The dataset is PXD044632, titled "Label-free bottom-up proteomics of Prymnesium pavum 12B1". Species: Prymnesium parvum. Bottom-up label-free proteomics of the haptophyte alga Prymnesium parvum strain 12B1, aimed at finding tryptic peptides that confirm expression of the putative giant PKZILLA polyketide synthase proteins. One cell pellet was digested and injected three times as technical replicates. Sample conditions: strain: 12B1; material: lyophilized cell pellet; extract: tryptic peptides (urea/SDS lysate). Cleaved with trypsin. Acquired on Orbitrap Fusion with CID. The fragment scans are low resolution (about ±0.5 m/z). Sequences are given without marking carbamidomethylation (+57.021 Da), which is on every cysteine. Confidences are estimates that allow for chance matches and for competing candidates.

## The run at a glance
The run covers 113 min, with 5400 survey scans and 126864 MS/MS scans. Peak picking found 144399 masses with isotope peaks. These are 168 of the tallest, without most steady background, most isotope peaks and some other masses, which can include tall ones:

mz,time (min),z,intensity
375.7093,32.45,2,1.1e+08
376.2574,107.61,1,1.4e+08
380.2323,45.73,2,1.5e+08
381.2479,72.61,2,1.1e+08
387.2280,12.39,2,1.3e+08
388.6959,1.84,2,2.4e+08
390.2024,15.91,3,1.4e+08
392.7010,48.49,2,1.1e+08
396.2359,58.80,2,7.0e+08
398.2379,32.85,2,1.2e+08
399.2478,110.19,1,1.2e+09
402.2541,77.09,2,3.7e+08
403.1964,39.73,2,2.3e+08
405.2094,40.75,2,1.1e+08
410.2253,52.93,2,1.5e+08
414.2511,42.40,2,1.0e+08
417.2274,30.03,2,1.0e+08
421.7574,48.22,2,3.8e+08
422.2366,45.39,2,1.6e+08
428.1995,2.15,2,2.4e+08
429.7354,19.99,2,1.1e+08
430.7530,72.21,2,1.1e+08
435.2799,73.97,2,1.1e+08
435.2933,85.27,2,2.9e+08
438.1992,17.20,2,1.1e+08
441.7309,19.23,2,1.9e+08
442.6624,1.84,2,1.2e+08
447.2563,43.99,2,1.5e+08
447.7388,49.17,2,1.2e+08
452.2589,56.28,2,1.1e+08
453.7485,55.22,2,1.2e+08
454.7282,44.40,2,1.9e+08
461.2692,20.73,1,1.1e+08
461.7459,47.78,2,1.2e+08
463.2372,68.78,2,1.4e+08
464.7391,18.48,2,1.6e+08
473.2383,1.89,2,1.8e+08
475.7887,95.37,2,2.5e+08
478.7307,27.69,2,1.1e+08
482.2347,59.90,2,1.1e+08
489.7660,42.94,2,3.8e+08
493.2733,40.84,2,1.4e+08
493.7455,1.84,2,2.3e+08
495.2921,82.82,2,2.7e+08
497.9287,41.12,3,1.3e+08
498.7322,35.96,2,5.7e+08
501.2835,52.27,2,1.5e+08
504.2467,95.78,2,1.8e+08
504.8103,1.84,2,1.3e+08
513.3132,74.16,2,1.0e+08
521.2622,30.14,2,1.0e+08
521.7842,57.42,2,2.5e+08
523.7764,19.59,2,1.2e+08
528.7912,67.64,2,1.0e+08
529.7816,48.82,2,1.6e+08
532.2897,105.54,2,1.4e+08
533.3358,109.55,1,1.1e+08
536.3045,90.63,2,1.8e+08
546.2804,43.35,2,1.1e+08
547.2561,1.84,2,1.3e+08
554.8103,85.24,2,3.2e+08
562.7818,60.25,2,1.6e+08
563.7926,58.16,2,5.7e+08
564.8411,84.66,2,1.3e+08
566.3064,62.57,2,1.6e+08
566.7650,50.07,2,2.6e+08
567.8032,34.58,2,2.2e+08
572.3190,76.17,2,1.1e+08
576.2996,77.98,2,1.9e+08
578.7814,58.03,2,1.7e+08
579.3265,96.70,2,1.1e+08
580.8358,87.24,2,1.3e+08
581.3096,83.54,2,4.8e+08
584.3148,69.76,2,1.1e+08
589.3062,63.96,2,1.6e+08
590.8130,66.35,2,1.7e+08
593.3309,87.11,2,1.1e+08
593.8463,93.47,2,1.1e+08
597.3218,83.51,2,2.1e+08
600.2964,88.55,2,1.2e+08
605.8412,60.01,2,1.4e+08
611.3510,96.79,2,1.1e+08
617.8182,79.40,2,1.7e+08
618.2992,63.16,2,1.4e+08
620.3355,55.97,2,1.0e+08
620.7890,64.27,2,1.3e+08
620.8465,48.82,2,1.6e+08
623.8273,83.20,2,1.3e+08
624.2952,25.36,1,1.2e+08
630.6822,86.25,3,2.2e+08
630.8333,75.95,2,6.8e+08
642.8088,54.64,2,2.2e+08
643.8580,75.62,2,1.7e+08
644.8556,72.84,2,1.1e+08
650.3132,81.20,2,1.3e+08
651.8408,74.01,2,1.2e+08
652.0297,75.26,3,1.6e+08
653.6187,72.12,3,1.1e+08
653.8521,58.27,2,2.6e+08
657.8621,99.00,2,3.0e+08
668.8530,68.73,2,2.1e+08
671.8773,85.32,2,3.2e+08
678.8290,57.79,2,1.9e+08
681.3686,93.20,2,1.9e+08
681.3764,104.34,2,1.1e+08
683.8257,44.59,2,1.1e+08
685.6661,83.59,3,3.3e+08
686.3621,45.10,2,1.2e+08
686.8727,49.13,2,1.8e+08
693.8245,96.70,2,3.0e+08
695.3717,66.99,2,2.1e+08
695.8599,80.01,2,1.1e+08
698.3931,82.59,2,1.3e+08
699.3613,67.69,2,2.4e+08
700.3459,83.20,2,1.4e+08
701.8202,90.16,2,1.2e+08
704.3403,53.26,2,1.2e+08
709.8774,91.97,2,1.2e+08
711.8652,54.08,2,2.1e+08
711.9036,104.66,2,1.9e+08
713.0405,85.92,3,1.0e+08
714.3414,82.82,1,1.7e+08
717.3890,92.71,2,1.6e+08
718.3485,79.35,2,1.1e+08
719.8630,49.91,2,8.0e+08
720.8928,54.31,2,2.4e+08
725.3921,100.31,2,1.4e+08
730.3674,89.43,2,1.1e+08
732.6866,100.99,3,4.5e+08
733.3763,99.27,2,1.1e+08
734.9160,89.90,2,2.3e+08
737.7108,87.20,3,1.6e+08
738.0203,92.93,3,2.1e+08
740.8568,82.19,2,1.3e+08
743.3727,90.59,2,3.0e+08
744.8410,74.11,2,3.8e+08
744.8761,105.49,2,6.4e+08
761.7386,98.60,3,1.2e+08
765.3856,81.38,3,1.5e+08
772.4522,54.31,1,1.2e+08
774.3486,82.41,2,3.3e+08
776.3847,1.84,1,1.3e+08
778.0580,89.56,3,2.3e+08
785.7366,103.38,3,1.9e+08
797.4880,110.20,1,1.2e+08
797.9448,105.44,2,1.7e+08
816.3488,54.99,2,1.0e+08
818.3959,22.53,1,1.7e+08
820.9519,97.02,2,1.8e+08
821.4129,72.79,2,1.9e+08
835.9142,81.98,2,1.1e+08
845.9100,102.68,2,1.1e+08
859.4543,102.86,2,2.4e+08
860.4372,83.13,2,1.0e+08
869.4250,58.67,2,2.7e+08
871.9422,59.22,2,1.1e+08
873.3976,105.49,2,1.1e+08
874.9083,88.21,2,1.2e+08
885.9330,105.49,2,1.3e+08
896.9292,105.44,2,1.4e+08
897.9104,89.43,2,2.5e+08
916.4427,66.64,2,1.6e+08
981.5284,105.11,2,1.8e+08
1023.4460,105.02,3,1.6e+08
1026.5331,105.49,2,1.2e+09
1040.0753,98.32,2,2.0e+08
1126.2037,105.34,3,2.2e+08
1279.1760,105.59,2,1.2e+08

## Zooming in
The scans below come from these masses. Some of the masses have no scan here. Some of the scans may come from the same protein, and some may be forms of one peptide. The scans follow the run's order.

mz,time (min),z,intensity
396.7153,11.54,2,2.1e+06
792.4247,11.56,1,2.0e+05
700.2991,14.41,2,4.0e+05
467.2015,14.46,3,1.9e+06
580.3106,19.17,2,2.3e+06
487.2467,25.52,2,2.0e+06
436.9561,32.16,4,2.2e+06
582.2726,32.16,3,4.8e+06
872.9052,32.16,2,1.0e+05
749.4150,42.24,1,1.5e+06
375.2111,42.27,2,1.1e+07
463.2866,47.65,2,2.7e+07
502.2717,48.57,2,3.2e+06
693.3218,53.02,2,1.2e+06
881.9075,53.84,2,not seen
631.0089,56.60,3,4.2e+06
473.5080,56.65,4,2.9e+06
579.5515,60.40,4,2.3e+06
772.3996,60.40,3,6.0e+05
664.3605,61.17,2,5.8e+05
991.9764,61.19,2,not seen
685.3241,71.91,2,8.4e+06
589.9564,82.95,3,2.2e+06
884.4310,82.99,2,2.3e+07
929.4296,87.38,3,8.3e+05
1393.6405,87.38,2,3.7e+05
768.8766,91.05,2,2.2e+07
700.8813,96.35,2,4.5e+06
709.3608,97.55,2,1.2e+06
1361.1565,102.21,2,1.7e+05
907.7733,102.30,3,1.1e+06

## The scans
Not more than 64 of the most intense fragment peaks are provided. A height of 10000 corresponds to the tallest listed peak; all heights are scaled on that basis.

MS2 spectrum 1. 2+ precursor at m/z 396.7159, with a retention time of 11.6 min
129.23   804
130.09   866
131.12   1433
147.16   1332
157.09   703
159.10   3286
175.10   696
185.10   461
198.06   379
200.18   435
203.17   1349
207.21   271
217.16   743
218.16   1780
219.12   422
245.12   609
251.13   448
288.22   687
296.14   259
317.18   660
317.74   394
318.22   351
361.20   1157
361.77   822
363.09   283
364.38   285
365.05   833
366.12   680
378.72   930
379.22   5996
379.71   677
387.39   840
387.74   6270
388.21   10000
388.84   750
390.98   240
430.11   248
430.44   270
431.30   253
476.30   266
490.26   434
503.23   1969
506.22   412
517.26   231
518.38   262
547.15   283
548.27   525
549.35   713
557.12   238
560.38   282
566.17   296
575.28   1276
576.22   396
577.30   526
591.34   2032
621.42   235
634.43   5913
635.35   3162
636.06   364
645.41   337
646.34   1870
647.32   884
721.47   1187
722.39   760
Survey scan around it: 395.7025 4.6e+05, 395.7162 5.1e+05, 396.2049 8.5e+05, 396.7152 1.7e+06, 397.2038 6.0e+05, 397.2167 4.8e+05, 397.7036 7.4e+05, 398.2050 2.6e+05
Fragment annotation: y1 147.16 | y2 218.16 | y3 317.18 | y5 577.30 | y6 634.43 | y7 721.47 | y7^2+ 361.20 | b2 159.10 | b4 363.09 | b5 476.30 | b6 575.28 | b7 646.34 | y1-NH3 130.09 | y2-H2O 200.18 | y5-NH3 560.38 | b3-H2O 198.06 | a2 131.12 | p-H2O^2+ 388.21 | b6 13C 576.22 | y6 13C 635.35 | b7 13C 647.32
Best candidate: ASGM[Oxidation]LVAK
How sure: 0.99
Protein: Phosphoglycerate kinase (AB1Y20_015805, A0AB34K1V0)

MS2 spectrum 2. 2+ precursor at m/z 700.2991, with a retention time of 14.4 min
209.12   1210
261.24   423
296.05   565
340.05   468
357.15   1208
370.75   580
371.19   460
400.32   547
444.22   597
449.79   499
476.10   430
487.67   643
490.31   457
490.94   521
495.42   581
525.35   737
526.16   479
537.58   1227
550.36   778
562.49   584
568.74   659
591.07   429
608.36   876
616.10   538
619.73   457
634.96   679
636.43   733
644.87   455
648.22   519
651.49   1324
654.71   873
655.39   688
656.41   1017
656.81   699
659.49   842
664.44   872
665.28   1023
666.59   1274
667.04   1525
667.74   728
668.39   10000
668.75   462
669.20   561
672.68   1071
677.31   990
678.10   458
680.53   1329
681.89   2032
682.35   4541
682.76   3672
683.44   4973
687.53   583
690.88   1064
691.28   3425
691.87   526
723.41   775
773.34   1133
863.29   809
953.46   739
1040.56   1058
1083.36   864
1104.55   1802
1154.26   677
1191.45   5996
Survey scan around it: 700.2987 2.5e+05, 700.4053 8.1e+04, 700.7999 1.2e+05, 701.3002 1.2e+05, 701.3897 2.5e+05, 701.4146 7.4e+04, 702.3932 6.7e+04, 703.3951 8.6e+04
Fragment annotation: y5 537.58 | y6 666.59 | y7 723.41 | y10 1104.55 | y11 1191.45 | y12^2+ 665.28 | b2 209.12 | b3 296.05 | b6 677.31 | b8 863.29 | b10 1083.36 | p-H2O^2+ 691.28
Best candidate: AHSSM[Oxidation]M[Oxidation]GEGYAVK
How sure: 0.99
Protein: Phosphoglycerate kinase (AB1Y20_015805, A0AB34K1V0)

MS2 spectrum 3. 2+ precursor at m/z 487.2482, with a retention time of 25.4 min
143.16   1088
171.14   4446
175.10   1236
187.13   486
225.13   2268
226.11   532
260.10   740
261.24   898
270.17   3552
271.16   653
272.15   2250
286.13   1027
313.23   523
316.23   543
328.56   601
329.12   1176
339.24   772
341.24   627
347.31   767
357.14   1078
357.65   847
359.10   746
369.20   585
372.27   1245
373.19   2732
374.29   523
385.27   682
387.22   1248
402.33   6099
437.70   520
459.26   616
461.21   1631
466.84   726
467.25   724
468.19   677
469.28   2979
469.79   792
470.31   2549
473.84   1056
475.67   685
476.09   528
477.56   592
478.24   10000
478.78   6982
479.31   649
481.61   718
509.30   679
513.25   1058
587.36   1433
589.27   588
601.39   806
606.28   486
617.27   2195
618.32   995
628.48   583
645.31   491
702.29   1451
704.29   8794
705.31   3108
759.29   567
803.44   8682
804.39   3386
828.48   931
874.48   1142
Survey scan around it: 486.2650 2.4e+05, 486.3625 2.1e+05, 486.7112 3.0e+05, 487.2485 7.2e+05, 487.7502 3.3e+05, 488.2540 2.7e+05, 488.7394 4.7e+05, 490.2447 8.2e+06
Fragment annotation: y1 175.10 | y2 272.15 | y3 373.19 | y5 617.27 | y6 704.29 | y7 803.44 | y7^2+ 402.33 | y8 874.48 | y8^2+ 437.70 | b2 171.14 | b3 270.17 | b4 357.14 | b6 601.39 | b7 702.29 | b4-H2O 339.24 | a2 143.16 | p-H2O^2+ 478.24 | y3 13C 374.29 | y5 13C 618.32 | y6 13C 705.31 | y7 13C 804.39
Best candidate: VAVSEDTPR
How sure: 0.99
Protein: Ubiquitin carboxyl-terminal hydrolase (AB1Y20_001974, A0AB34J9S7)

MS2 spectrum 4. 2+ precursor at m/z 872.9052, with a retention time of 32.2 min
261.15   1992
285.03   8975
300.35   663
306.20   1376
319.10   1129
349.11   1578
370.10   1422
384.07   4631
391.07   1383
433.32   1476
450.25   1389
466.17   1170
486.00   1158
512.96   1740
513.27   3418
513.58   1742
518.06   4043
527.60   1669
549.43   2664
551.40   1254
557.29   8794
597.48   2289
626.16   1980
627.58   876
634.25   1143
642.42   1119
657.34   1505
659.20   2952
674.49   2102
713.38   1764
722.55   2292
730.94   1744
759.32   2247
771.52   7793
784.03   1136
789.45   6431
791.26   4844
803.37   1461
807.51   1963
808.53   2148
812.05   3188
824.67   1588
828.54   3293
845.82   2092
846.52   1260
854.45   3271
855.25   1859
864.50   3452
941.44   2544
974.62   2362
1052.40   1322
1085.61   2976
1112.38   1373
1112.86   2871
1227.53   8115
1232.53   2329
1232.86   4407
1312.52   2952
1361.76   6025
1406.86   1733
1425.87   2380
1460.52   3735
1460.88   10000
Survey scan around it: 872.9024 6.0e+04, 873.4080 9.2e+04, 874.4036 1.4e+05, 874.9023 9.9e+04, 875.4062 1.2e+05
Fragment annotation: y5 518.06 | y8 789.45 | y10 974.62 | y12 1232.86 | y13 1361.76 | y14 1460.88 | y14^2+ 730.94 | b2 285.03 | b3 384.07 | b4 513.27 | b5 642.42 | b6 771.52 | b7 828.54 | b11 1227.53 | y11-H2O 1085.61
Best candidate: FHVEEEGKGVDANGEK
How sure: 0.99
Protein: Phosphoglycerate kinase (AB1Y20_015805, A0AB34K1V0)

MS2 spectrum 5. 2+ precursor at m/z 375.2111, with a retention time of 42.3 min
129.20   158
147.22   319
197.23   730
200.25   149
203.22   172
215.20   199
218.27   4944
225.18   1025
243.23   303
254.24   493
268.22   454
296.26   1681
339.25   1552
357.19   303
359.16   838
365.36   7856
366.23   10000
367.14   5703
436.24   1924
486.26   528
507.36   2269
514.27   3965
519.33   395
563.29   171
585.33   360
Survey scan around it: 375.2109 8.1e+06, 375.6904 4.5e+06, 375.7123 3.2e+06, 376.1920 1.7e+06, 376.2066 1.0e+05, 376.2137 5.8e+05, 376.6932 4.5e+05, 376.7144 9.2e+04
Fragment annotation: y1 147.22 | y2 218.27 | y3 365.36 | y4 436.24 | y5 507.36 | y5^2+ 254.24 | b2 243.23 | y1-H2O 129.20 | y2-H2O 200.25 | b2-H2O 225.18 | b3-H2O 296.26 | b5-H2O 514.27 | b6-H2O 585.33 | a2 215.20 | p-H2O^2+ 366.23
Best candidate: ELAAFAK
How sure: 0.99
Protein: Phosphoglycerate kinase (AB1Y20_015805, A0AB34K1V0)

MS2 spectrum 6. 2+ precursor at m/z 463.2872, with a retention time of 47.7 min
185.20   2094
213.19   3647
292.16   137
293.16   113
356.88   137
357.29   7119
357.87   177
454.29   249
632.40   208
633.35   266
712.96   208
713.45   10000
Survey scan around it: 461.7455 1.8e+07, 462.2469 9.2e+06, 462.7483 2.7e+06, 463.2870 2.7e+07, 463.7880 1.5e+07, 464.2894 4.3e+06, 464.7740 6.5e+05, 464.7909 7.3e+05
Fragment annotation: y6 713.45 | y6^2+ 357.29 | b2 213.19 | b3-H2O 292.16 | b6-H2O 632.40 | b6-NH3 633.35 | a2 185.20 | p-H2O^2+ 454.29
Best candidate: IVPQIVEK
How sure: 0.60
Protein: Phosphoglycerate kinase (AB1Y20_015805, A0AB34K1V0), if the peptide is right

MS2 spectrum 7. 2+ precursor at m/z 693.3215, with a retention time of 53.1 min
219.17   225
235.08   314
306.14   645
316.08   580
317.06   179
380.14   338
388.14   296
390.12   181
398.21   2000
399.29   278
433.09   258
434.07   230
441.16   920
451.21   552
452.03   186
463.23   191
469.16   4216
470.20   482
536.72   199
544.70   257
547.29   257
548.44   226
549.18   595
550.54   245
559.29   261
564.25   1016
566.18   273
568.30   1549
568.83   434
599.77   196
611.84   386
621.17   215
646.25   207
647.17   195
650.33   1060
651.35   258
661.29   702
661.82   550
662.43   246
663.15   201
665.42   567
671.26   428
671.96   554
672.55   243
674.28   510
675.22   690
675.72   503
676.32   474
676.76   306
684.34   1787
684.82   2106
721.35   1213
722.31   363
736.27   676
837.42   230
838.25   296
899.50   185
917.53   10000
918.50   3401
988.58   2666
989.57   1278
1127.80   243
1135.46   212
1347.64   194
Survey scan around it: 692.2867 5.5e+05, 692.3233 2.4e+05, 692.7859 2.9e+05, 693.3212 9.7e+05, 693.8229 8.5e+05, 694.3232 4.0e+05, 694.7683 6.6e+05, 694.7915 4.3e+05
Fragment annotation: y5 650.33 | y6 721.35 | y8 917.53 | y9 988.58 | y10 1135.46 | y10^2+ 568.30 | y11^2+ 611.84 | b3 398.21 | b4 469.16 | b5 566.18 | b6 665.42 | b7 736.27 | b8 837.42 | y8-H2O 899.50 | b3-H2O 380.14 | b4-H2O 451.21 | a4 441.16 | p-H2O^2+ 684.34 | b3 13C 399.29 | b4-H2O 13C 452.03 | b4 13C 470.20 | y5 13C 651.35 | y6 13C 722.31 | y8 13C 918.50 | y9 13C 989.57
Best candidate: YSM[Oxidation]APVATCLEK
How sure: 0.99
Protein: Phosphoglycerate kinase (AB1Y20_015805, A0AB34K1V0)

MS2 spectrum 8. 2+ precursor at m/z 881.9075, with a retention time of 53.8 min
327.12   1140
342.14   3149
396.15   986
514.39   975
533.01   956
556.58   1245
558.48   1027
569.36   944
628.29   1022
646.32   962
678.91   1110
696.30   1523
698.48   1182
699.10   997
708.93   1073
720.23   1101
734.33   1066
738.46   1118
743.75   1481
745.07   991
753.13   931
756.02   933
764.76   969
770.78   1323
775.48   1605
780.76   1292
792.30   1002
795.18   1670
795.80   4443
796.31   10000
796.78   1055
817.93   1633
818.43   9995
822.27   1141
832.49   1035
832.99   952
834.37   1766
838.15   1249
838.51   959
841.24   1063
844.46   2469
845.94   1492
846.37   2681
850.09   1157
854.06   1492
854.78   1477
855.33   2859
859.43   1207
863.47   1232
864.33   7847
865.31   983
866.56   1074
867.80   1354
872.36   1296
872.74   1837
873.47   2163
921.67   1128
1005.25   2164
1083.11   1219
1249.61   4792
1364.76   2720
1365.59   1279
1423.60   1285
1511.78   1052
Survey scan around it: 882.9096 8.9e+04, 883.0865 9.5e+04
Fragment annotation: y7 822.27 | y11 1249.61 | y14^2+ 796.31 | b5 514.39 | b7 698.48 | b14-H2O 1511.78 | y12 or b13-H2O 1364.76
Best candidate: TAPEDPSQDVLTQM[Oxidation]SK
How sure: 0.90
Protein: Ubiquitin carboxyl-terminal hydrolase (AB1Y20_001974, A0AB34J9S7)

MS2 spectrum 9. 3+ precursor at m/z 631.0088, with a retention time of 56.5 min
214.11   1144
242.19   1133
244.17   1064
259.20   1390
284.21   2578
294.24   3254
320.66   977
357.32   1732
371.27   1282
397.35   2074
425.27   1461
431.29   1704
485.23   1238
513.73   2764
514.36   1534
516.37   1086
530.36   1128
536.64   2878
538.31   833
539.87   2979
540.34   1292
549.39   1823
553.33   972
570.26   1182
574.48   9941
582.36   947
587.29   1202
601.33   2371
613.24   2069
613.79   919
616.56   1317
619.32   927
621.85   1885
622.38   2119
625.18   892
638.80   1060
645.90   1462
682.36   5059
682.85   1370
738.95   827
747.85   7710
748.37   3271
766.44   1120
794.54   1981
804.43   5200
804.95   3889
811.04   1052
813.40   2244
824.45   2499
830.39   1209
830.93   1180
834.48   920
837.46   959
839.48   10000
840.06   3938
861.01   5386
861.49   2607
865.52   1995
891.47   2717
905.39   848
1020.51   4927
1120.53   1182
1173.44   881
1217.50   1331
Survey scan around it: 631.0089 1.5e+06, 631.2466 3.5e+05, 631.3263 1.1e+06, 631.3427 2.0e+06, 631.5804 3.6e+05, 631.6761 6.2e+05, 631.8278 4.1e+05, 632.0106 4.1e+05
Fragment annotation: y2 244.17 | y6 601.33 | y8 813.40 | y9^2+ 485.23 | y10^2+ 513.73 | y11^2+ 570.26 | y12^2+ 638.80 | y13^2+ 682.36 | y14^2+ 747.85 | y15^2+ 804.43 | y16^2+ 861.01 | y16^3+ 574.48 | b3 284.21 | b4 397.35 | b8 865.52 | b10^2+ 539.87 | b12^2+ 645.90 | b16^2+ 824.45 | y4-H2O 425.27 | a8 837.46 | p-H2O^3+ 625.18
Best candidate: AVILMSHLGRPDGTAQPK
How sure: 0.99
Protein: Phosphoglycerate kinase (AB1Y20_015805, A0AB34K1V0)

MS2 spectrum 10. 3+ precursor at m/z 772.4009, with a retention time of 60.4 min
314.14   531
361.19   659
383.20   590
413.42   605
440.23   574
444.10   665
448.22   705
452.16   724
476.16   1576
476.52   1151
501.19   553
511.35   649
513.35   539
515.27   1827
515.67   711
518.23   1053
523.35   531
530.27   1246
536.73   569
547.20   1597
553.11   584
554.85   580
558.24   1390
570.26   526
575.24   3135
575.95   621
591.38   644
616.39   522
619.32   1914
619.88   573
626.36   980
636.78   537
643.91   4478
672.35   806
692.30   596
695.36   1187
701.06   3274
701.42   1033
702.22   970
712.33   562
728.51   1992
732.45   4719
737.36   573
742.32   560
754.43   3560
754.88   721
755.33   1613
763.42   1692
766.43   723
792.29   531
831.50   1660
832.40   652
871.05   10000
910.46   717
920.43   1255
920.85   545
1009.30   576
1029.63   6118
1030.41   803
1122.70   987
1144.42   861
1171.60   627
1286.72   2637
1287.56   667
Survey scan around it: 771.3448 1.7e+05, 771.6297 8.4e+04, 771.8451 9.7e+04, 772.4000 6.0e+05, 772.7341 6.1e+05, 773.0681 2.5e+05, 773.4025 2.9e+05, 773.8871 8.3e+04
Fragment annotation: y4 518.23 | y5 619.32 | y6 732.45 | y7 831.50 | y9 1029.63 | y9^2+ 515.27 | y10 1144.42 | y11^2+ 636.78 | y12^2+ 701.06 | y15^2+ 871.05 | y16^2+ 920.43 | b4 476.16 | b5 575.24 | b6 672.35 | b10 1171.60 | b11 1286.72 | b11^2+ 643.91 | y4-NH3 501.19 | b5-NH3 558.24 | y7 13C 832.40 | b11 13C 1287.56
Best candidate: VDFNVPQDKKDPTVITNTQR
How sure: 0.99
Protein: Phosphoglycerate kinase (AB1Y20_015805, A0AB34K1V0)

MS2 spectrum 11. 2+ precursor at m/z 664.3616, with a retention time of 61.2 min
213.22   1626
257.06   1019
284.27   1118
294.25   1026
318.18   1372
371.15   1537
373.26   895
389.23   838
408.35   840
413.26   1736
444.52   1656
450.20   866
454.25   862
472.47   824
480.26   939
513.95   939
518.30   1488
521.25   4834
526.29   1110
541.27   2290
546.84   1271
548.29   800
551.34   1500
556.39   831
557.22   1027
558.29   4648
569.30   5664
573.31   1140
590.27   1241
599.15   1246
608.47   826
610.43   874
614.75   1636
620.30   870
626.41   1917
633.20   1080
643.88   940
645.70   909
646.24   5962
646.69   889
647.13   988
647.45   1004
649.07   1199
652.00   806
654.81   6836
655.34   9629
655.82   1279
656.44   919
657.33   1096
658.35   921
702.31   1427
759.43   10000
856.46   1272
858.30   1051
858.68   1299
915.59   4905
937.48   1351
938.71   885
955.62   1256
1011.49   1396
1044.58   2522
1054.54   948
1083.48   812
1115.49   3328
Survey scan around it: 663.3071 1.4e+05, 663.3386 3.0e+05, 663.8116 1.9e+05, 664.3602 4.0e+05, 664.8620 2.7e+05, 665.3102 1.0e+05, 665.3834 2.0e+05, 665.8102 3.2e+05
Fragment annotation: y3 373.26 | y4 444.52 | y5 573.31 | y6 702.31 | y7 759.43 | y8 858.68 | y9 915.59 | y10 1044.58 | y11 1115.49 | y11^2+ 558.29 | b2 213.22 | b3 284.27 | b4 413.26 | b6 569.30 | b7 626.41 | b10 955.62 | b11 1054.54 | y5-NH3 556.39 | b6-H2O 551.34 | b10-H2O 937.48 | p-H2O^2+ 655.34
Best candidate: LVAEGVGEEAVVR
How sure: 0.99
Protein: NB-ARC domain-containing protein (AB1Y20_007896, A0AB34IV87)

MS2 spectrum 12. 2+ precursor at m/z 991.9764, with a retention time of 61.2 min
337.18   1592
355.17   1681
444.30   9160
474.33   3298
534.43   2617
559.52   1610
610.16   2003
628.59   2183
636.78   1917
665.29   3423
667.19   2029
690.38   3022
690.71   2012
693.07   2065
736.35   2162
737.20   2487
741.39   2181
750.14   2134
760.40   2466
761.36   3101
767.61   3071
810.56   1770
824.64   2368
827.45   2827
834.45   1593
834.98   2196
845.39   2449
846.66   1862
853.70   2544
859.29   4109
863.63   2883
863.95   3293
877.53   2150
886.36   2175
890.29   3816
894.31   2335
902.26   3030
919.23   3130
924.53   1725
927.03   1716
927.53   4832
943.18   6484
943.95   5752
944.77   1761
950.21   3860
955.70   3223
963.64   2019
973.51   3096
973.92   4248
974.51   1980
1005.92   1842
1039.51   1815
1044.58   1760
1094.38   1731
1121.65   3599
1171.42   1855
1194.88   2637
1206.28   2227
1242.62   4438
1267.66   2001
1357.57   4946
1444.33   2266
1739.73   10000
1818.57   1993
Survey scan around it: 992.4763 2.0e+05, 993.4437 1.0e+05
Fragment annotation: y11 1171.42 | y12 1242.62 | y13 1357.57 | b7 741.39 | b14 1444.33 | b17 1739.73 | b11-H2O 1039.51
Best candidate: [Gln->pyro-Glu]-QKTDAVDASSAEEEPVVPK
How sure: 0.90
Protein: Ubiquitin carboxyl-terminal hydrolase (AB1Y20_001974, A0AB34J9S7)

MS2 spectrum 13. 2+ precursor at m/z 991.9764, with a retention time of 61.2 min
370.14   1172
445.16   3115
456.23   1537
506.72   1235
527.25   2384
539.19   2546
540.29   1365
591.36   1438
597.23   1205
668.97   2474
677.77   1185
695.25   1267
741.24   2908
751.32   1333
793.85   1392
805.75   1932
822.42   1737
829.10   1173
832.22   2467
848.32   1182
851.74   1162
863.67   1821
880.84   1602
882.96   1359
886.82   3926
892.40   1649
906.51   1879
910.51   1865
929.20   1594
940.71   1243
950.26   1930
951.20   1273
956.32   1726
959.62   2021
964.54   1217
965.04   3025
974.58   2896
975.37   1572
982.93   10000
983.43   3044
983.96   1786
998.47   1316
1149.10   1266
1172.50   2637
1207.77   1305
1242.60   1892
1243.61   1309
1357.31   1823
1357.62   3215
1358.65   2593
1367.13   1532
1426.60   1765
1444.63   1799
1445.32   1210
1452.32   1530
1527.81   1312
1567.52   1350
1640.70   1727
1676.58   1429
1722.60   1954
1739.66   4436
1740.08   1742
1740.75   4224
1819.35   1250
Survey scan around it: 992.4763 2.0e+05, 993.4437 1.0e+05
The same precursor as scan 12 and at about the same time. The peaks in common include that scan's b7, b14, b17, y12 and y13.
Fragment annotation: y5 539.19 | y12 1242.60 | y13 1357.62 | y15 1527.81 | b4 456.23 | b5 527.25 | b7 741.24 | b14 1444.63 | b16 1640.70 | b17 1739.66 | b14-H2O 1426.60 | b17-NH3 1722.60 | p-H2O^2+ 982.93 | y12 13C 1243.61 | y13 13C 1358.65
Best candidate: [Gln->pyro-Glu]-QKTDAVDASSAEEEPVVPK
How sure: 0.90
Protein: Ubiquitin carboxyl-terminal hydrolase (AB1Y20_001974, A0AB34J9S7)

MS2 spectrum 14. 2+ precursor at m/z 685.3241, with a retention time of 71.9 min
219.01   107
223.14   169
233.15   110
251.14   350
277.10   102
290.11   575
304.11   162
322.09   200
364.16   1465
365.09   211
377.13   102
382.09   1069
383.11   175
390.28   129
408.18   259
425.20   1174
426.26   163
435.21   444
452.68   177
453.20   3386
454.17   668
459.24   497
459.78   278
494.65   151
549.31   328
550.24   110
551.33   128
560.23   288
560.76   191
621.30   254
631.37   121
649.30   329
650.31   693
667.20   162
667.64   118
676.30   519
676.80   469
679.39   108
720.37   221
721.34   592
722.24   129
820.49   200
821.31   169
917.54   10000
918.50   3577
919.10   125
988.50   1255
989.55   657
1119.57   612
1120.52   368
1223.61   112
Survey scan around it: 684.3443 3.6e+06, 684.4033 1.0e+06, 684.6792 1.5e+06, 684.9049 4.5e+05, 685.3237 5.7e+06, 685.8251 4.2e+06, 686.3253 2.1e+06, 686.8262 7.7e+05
Relative to scan 7, this peptide measures about 15.99 Da lighter. Recurring here: that scan's y5, y6, y8 and y9. Moved by the same mass: scan 7's b3 to 382.09, b4 to 453.20, b6 to 649.30, b7 to 720.37, y10 to 1119.57.
Fragment annotation: y4 549.31 | y5 650.31 | y6 721.34 | y7 820.49 | y8 917.54 | y8^2+ 459.24 | y9 988.50 | y10 1119.57 | y10^2+ 560.23 | b2 251.14 | b3 382.09 | b4 453.20 | b6 649.30 | b7 720.37 | b3-H2O 364.16 | b4-H2O 435.21 | a2 223.14 | a4 425.20 | a6 621.30 | p-H2O^2+ 676.30 | b3 13C 383.11 | b4 13C 454.17 | y6 13C 722.24 | y8 13C 918.50 | y9 13C 989.55 | y10 13C 1120.52
Best candidate: YSMAPVATCLEK
How sure: 0.99
Protein: Phosphoglycerate kinase (AB1Y20_015805, A0AB34K1V0)

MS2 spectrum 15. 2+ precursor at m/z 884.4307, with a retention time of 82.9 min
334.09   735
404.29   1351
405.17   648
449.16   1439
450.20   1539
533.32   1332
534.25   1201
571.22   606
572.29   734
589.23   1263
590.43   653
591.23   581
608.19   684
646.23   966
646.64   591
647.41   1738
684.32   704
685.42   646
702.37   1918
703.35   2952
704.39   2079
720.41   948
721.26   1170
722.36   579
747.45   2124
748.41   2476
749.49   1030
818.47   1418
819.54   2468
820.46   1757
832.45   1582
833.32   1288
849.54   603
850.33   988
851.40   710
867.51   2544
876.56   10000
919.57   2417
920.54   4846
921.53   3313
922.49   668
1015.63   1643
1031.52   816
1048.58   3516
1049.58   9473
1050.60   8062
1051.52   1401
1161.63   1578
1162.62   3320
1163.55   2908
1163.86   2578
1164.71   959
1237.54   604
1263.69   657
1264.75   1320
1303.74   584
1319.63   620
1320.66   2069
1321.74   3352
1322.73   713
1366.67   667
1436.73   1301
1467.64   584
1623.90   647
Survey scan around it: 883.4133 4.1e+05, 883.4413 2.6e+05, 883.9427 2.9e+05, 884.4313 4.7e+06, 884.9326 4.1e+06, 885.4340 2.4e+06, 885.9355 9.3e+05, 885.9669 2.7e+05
Fragment annotation: y4 404.29 | y5 533.32 | y6 646.23 | y7 747.45 | y8 818.47 | y9 919.57 | y10 1048.58 | y11 1161.63 | y13 1319.63 | b3 334.09 | b4 449.16 | b7 720.41 | b8 849.54 | y10-NH3 1031.52 | y11-H2O^2+ 572.29 | b6-H2O 589.23 | b7-H2O 702.37
Best candidate: FGEDGTIETATLETGVK
How sure: 0.99
Protein: Phosphoglycerate kinase (AB1Y20_015805, A0AB34K1V0)

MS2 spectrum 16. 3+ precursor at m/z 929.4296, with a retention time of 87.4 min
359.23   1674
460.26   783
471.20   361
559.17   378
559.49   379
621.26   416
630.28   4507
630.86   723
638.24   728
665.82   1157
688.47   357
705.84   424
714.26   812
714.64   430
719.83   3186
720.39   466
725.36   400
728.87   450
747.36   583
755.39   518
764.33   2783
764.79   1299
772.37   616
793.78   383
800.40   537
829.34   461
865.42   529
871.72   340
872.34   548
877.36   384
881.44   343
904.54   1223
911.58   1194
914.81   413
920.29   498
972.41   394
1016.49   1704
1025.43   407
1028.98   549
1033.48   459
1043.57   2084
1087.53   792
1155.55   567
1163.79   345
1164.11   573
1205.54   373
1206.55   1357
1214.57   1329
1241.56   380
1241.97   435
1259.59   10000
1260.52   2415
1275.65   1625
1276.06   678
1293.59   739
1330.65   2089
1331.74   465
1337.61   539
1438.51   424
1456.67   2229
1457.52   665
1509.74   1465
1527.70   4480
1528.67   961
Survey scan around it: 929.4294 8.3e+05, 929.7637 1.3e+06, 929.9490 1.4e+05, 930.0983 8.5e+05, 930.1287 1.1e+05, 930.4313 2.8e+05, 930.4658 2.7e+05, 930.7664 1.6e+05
Fragment annotation: y3 359.23 | y4 460.26 | y6 688.47 | y8 904.54 | y9 1033.48 | y11 1259.59 | y11^2+ 630.28 | y12 1330.65 | y12^2+ 665.82 | y13^2+ 747.36 | y15^2+ 872.34 | b9 829.34 | b11 1043.57 | b12 1206.55 | b13 1293.59 | b14 1456.67 | b14^2+ 728.87 | b15 1527.70 | b15^2+ 764.33 | b17^2+ 877.36 | b22^2+ 1164.11 | b23^2+ 1214.57 | y7-NH3 772.37 | y9-NH3 1016.49 | y11-H2O 1241.56 | b13-H2O 1275.65 | b14-H2O^2+ 719.83 | b15-H2O 1509.74 | b15-H2O^2+ 755.39 | b23-H2O^2+ 1205.54 | y11 13C 1260.52 | y12 13C 1331.74 | b14 13C 1457.52 | b15 13C 1528.67
Best candidate: LGTITSQGADVYSYAPEEDTEVTDPK
How sure: 0.90
Protein: Ubiquitin carboxyl-terminal hydrolase (AB1Y20_001974, A0AB34J9S7)

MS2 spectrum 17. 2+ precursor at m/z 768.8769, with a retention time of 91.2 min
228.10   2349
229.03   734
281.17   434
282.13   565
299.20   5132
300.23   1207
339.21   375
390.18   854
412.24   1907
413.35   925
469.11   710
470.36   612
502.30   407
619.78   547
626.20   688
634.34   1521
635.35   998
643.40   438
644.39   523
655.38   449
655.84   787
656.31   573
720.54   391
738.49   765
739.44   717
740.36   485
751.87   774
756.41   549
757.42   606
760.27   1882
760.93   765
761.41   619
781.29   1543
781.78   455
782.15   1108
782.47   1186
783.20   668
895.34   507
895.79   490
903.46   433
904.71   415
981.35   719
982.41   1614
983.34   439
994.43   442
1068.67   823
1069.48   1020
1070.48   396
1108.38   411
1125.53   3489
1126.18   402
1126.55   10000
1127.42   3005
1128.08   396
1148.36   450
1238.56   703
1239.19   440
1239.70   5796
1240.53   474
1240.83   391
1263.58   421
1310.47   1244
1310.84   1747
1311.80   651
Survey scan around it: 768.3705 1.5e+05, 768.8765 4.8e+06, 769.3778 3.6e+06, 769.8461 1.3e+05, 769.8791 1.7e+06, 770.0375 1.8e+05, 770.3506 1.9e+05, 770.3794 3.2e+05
Fragment annotation: y4 390.18 | y6 634.34 | y7 781.29 | y10 1068.67 | y11 1125.53 | y12 1238.56 | y12^2+ 619.78 | y13^2+ 655.38 | b2 228.10 | b3 299.20 | b4 412.24 | b7 643.40 | b8 756.41 | b9 903.46 | y5-NH3 502.30 | b3-H2O 281.17 | b3-NH3 282.13 | b8-H2O 738.49
Best candidate: NLAIGSSLFDEDGAK
How sure: 0.99
Protein: Phosphoglycerate kinase (AB1Y20_015805, A0AB34K1V0)

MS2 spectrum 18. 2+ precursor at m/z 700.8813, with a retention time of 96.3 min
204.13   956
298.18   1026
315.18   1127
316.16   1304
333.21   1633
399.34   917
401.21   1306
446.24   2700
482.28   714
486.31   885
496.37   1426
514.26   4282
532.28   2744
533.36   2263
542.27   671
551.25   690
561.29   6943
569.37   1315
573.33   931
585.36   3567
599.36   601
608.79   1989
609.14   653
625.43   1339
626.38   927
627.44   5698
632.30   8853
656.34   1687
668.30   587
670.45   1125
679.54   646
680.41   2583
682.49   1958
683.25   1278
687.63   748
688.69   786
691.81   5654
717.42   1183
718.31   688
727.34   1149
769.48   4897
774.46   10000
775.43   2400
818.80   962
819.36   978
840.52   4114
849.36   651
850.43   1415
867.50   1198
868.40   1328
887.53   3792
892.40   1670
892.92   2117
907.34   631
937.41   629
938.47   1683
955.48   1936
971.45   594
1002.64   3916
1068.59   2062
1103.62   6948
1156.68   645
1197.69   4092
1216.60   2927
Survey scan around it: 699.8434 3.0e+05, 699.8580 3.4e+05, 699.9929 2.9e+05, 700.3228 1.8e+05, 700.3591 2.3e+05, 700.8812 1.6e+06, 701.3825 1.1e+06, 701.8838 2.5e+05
Fragment annotation: y2 204.13 | y3 333.21 | y4 446.24 | y5 561.29 | y6 632.30 | y8 774.46 | y9 887.53 | y10 1002.64 | y11 1103.62 | y12 1216.60 | y12^2+ 608.79 | b3 298.18 | b4 399.34 | b5 514.26 | b6 627.44 | b8 769.48 | b9 840.52 | b10 955.48 | b11 1068.59 | b12 1197.69 | y3-H2O 315.18 | y3-NH3 316.16 | b5-H2O 496.37 | b7-H2O 680.41 | b10-H2O 937.41 | a5 486.31 | a6 599.36 | a7 670.45 | p-H2O^2+ 691.81 | y8 13C 775.43
Best candidate: LAITDLAAADIEGK
How sure: 0.99
Protein: Phosphoglycerate kinase (AB1Y20_015805, A0AB34K1V0)

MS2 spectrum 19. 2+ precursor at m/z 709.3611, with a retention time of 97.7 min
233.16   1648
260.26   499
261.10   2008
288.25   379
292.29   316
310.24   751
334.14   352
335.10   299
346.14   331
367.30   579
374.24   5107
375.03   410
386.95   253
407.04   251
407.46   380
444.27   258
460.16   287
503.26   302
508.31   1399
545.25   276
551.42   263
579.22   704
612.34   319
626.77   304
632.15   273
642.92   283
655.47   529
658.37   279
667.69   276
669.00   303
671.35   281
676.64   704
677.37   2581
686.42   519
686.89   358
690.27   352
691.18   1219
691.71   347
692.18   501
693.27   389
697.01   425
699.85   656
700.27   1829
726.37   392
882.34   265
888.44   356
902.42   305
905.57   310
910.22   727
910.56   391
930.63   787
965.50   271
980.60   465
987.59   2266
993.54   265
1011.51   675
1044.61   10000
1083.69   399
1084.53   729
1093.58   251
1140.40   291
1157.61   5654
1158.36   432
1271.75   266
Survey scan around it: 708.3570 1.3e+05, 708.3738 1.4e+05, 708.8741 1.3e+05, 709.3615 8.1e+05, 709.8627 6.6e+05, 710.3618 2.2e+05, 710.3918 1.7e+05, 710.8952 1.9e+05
Fragment annotation: y2 260.26 | y3 407.46 | y4 508.31 | y5 655.47 | y6 726.37 | y8 930.63 | y9 987.59 | y10 1044.61 | y11 1157.61 | b2 261.10 | b3 374.24 | b6 545.25 | b9 910.56 | b10 1011.51 | b12 1271.75 | b10-H2O 993.54 | a2 233.16 | a3 346.14 | p-H2O^2+ 700.27
Best candidate: M[Oxidation]IIGGGM[Oxidation]AFTFLK
How sure: 0.99
Protein: Phosphoglycerate kinase (AB1Y20_015805, A0AB34K1V0)

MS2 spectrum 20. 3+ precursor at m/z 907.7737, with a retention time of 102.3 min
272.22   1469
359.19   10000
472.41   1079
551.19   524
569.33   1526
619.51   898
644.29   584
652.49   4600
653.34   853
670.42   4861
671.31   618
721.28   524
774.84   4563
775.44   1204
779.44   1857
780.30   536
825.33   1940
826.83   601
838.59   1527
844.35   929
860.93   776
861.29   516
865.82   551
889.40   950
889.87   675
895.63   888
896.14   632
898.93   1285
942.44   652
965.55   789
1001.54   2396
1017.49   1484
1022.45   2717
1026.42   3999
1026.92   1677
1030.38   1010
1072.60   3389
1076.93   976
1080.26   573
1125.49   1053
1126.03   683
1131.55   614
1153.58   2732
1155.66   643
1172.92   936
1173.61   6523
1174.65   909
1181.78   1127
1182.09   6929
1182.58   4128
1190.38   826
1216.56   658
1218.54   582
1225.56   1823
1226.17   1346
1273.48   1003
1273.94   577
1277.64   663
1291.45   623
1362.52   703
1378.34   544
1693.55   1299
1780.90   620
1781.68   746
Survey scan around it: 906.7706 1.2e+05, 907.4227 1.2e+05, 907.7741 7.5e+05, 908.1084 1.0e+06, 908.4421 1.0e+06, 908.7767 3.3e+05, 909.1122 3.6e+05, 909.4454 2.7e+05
Fragment annotation: y2 272.22 | y3 359.19 | y4 472.41 | y5 619.51 | y6 779.44 | y8 965.55 | y9 1022.45 | y14^2+ 774.84 | y15^2+ 825.33 | y16^2+ 860.93 | y17^2+ 942.44 | y19^2+ 1026.42 | y20^2+ 1076.93 | y22^2+ 1190.38 | y23^2+ 1218.54 | b6 569.33 | b7 670.42 | b9 838.59 | b10 1001.54 | b11 1072.60 | b12 1173.61 | b22^2+ 1125.49 | b23^2+ 1182.09 | b24^2+ 1225.56 | y19-H2O^2+ 1017.49 | b7-H2O 652.49 | b12-H2O 1155.66 | b24-H2O^2+ 1216.56 | b19-H2O^2+ or b19-NH3^2+ 898.93 | b7-H2O 13C 653.34 | b7 13C 671.31 | y6 13C 780.30 | b12 13C 1174.65
Best candidate: LATGLLTPAYATPQDGEGGECFISPR
How sure: 0.99
Protein: Ubiquitin carboxyl-terminal hydrolase (AB1Y20_001974, A0AB34J9S7)

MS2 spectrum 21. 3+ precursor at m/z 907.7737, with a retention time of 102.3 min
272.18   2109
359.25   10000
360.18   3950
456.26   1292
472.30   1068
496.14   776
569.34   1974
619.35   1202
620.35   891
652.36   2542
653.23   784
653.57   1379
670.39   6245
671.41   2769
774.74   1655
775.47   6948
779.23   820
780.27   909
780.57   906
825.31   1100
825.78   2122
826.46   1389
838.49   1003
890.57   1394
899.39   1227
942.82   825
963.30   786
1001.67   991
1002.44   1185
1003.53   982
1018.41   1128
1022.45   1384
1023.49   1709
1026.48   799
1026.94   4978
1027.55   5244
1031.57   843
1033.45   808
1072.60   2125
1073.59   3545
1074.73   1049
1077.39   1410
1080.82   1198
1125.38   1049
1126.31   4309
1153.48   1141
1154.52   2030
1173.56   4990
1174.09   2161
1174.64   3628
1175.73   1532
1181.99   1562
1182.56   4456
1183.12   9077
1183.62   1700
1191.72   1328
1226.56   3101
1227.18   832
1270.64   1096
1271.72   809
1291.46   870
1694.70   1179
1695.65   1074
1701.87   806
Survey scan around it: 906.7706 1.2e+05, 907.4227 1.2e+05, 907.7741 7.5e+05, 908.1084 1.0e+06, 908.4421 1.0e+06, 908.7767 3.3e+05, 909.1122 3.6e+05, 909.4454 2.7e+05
Same precursor as scan 20 and at about the same time. The peaks in common include scan 20's y3, y4, y5, y9, y14^2+, y15^2+, y17^2+ and y20^2+.
Fragment annotation: y2 272.18 | y3 359.25 | y4 472.30 | y5 619.35 | y9 1022.45 | y14^2+ 774.74 | y15^2+ 825.78 | y17^2+ 942.82 | y19^2+ 1026.94 | y20^2+ 1077.39 | b5 456.26 | b6 569.34 | b7 670.39 | b9 838.49 | b10 1001.67 | b11 1072.60 | b12 1173.56 | b13 1270.64 | b23^2+ 1182.56 | b7-H2O 652.36 | b7-H2O 13C 653.23 | b7 13C 671.41 | b13 13C 1271.72
Best candidate: LATGLLTPAYATPQDGEGGECFISPR
How sure: 0.99
Protein: Ubiquitin carboxyl-terminal hydrolase (AB1Y20_001974, A0AB34J9S7)

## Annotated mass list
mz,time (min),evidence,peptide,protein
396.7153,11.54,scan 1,ASGM[Oxidation]LVAK,Phosphoglycerate kinase (A0AB34K1V0)
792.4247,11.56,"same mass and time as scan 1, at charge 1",ASGM[Oxidation]LVAK,Phosphoglycerate kinase (A0AB34K1V0)
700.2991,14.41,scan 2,AHSSM[Oxidation]M[Oxidation]GEGYAVK,Phosphoglycerate kinase (A0AB34K1V0)
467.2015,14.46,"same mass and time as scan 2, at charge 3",AHSSM[Oxidation]M[Oxidation]GEGYAVK,Phosphoglycerate kinase (A0AB34K1V0)
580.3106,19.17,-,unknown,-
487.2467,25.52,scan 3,VAVSEDTPR,Ubiquitin carboxyl-terminal hydrolase (A0AB34J9S7)
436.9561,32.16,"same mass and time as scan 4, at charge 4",FHVEEEGKGVDANGEK,Phosphoglycerate kinase (A0AB34K1V0)
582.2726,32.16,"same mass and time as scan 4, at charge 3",FHVEEEGKGVDANGEK,Phosphoglycerate kinase (A0AB34K1V0)
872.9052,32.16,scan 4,FHVEEEGKGVDANGEK,Phosphoglycerate kinase (A0AB34K1V0)
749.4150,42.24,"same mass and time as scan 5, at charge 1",ELAAFAK,Phosphoglycerate kinase (A0AB34K1V0)
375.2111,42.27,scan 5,ELAAFAK,Phosphoglycerate kinase (A0AB34K1V0)
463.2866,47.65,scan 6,IVPQIVEK (uncertain),"Phosphoglycerate kinase (A0AB34K1V0), if the peptide is right"
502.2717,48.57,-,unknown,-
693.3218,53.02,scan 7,YSM[Oxidation]APVATCLEK,Phosphoglycerate kinase (A0AB34K1V0)
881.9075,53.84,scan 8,TAPEDPSQDVLTQM[Oxidation]SK,Ubiquitin carboxyl-terminal hydrolase (A0AB34J9S7)
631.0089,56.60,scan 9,AVILMSHLGRPDGTAQPK,Phosphoglycerate kinase (A0AB34K1V0)
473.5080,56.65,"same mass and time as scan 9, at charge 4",AVILMSHLGRPDGTAQPK,Phosphoglycerate kinase (A0AB34K1V0)
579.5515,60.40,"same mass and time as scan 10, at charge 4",VDFNVPQDKKDPTVITNTQR,Phosphoglycerate kinase (A0AB34K1V0)
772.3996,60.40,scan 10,VDFNVPQDKKDPTVITNTQR,Phosphoglycerate kinase (A0AB34K1V0)
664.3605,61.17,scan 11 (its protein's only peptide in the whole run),LVAEGVGEEAVVR,NB-ARC domain-containing protein (A0AB34IV87) (rests on one peptide)
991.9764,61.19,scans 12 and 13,[Gln->pyro-Glu]-QKTDAVDASSAEEEPVVPK,Ubiquitin carboxyl-terminal hydrolase (A0AB34J9S7)
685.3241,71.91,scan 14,YSMAPVATCLEK,Phosphoglycerate kinase (A0AB34K1V0)
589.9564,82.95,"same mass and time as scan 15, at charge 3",FGEDGTIETATLETGVK,Phosphoglycerate kinase (A0AB34K1V0)
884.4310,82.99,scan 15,FGEDGTIETATLETGVK,Phosphoglycerate kinase (A0AB34K1V0)
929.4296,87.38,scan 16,LGTITSQGADVYSYAPEEDTEVTDPK,Ubiquitin carboxyl-terminal hydrolase (A0AB34J9S7)
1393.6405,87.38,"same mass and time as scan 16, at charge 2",LGTITSQGADVYSYAPEEDTEVTDPK,Ubiquitin carboxyl-terminal hydrolase (A0AB34J9S7)
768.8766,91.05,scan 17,NLAIGSSLFDEDGAK,Phosphoglycerate kinase (A0AB34K1V0)
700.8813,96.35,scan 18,LAITDLAAADIEGK,Phosphoglycerate kinase (A0AB34K1V0)
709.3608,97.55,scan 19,M[Oxidation]IIGGGM[Oxidation]AFTFLK,Phosphoglycerate kinase (A0AB34K1V0)
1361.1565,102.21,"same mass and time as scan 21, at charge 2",LATGLLTPAYATPQDGEGGECFISPR,Ubiquitin carboxyl-terminal hydrolase (A0AB34J9S7)
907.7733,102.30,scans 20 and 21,LATGLLTPAYATPQDGEGGECFISPR,Ubiquitin carboxyl-terminal hydrolase (A0AB34J9S7)

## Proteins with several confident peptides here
- Scans 1, 2, 4, 5, 7, 9, 10, 14, 15, 17, 18 and 19: 11 peptides of Phosphoglycerate kinase (AB1Y20_015805, A0AB34K1V0). These scans cover residues 4-17, 23-42, 60-89, 126-141, 174-201, 236-248, 252-266 and 294-310 of its 419 residues. Scan 6 may belong here too.
- Scans 3, 8, 12, 13, 16, 20 and 21: 5 peptides of Ubiquitin carboxyl-terminal hydrolase (AB1Y20_001974, A0AB34J9S7). These scans cover residues 253-278, 370-411, 515-533 and 818-826 of its 838 residues.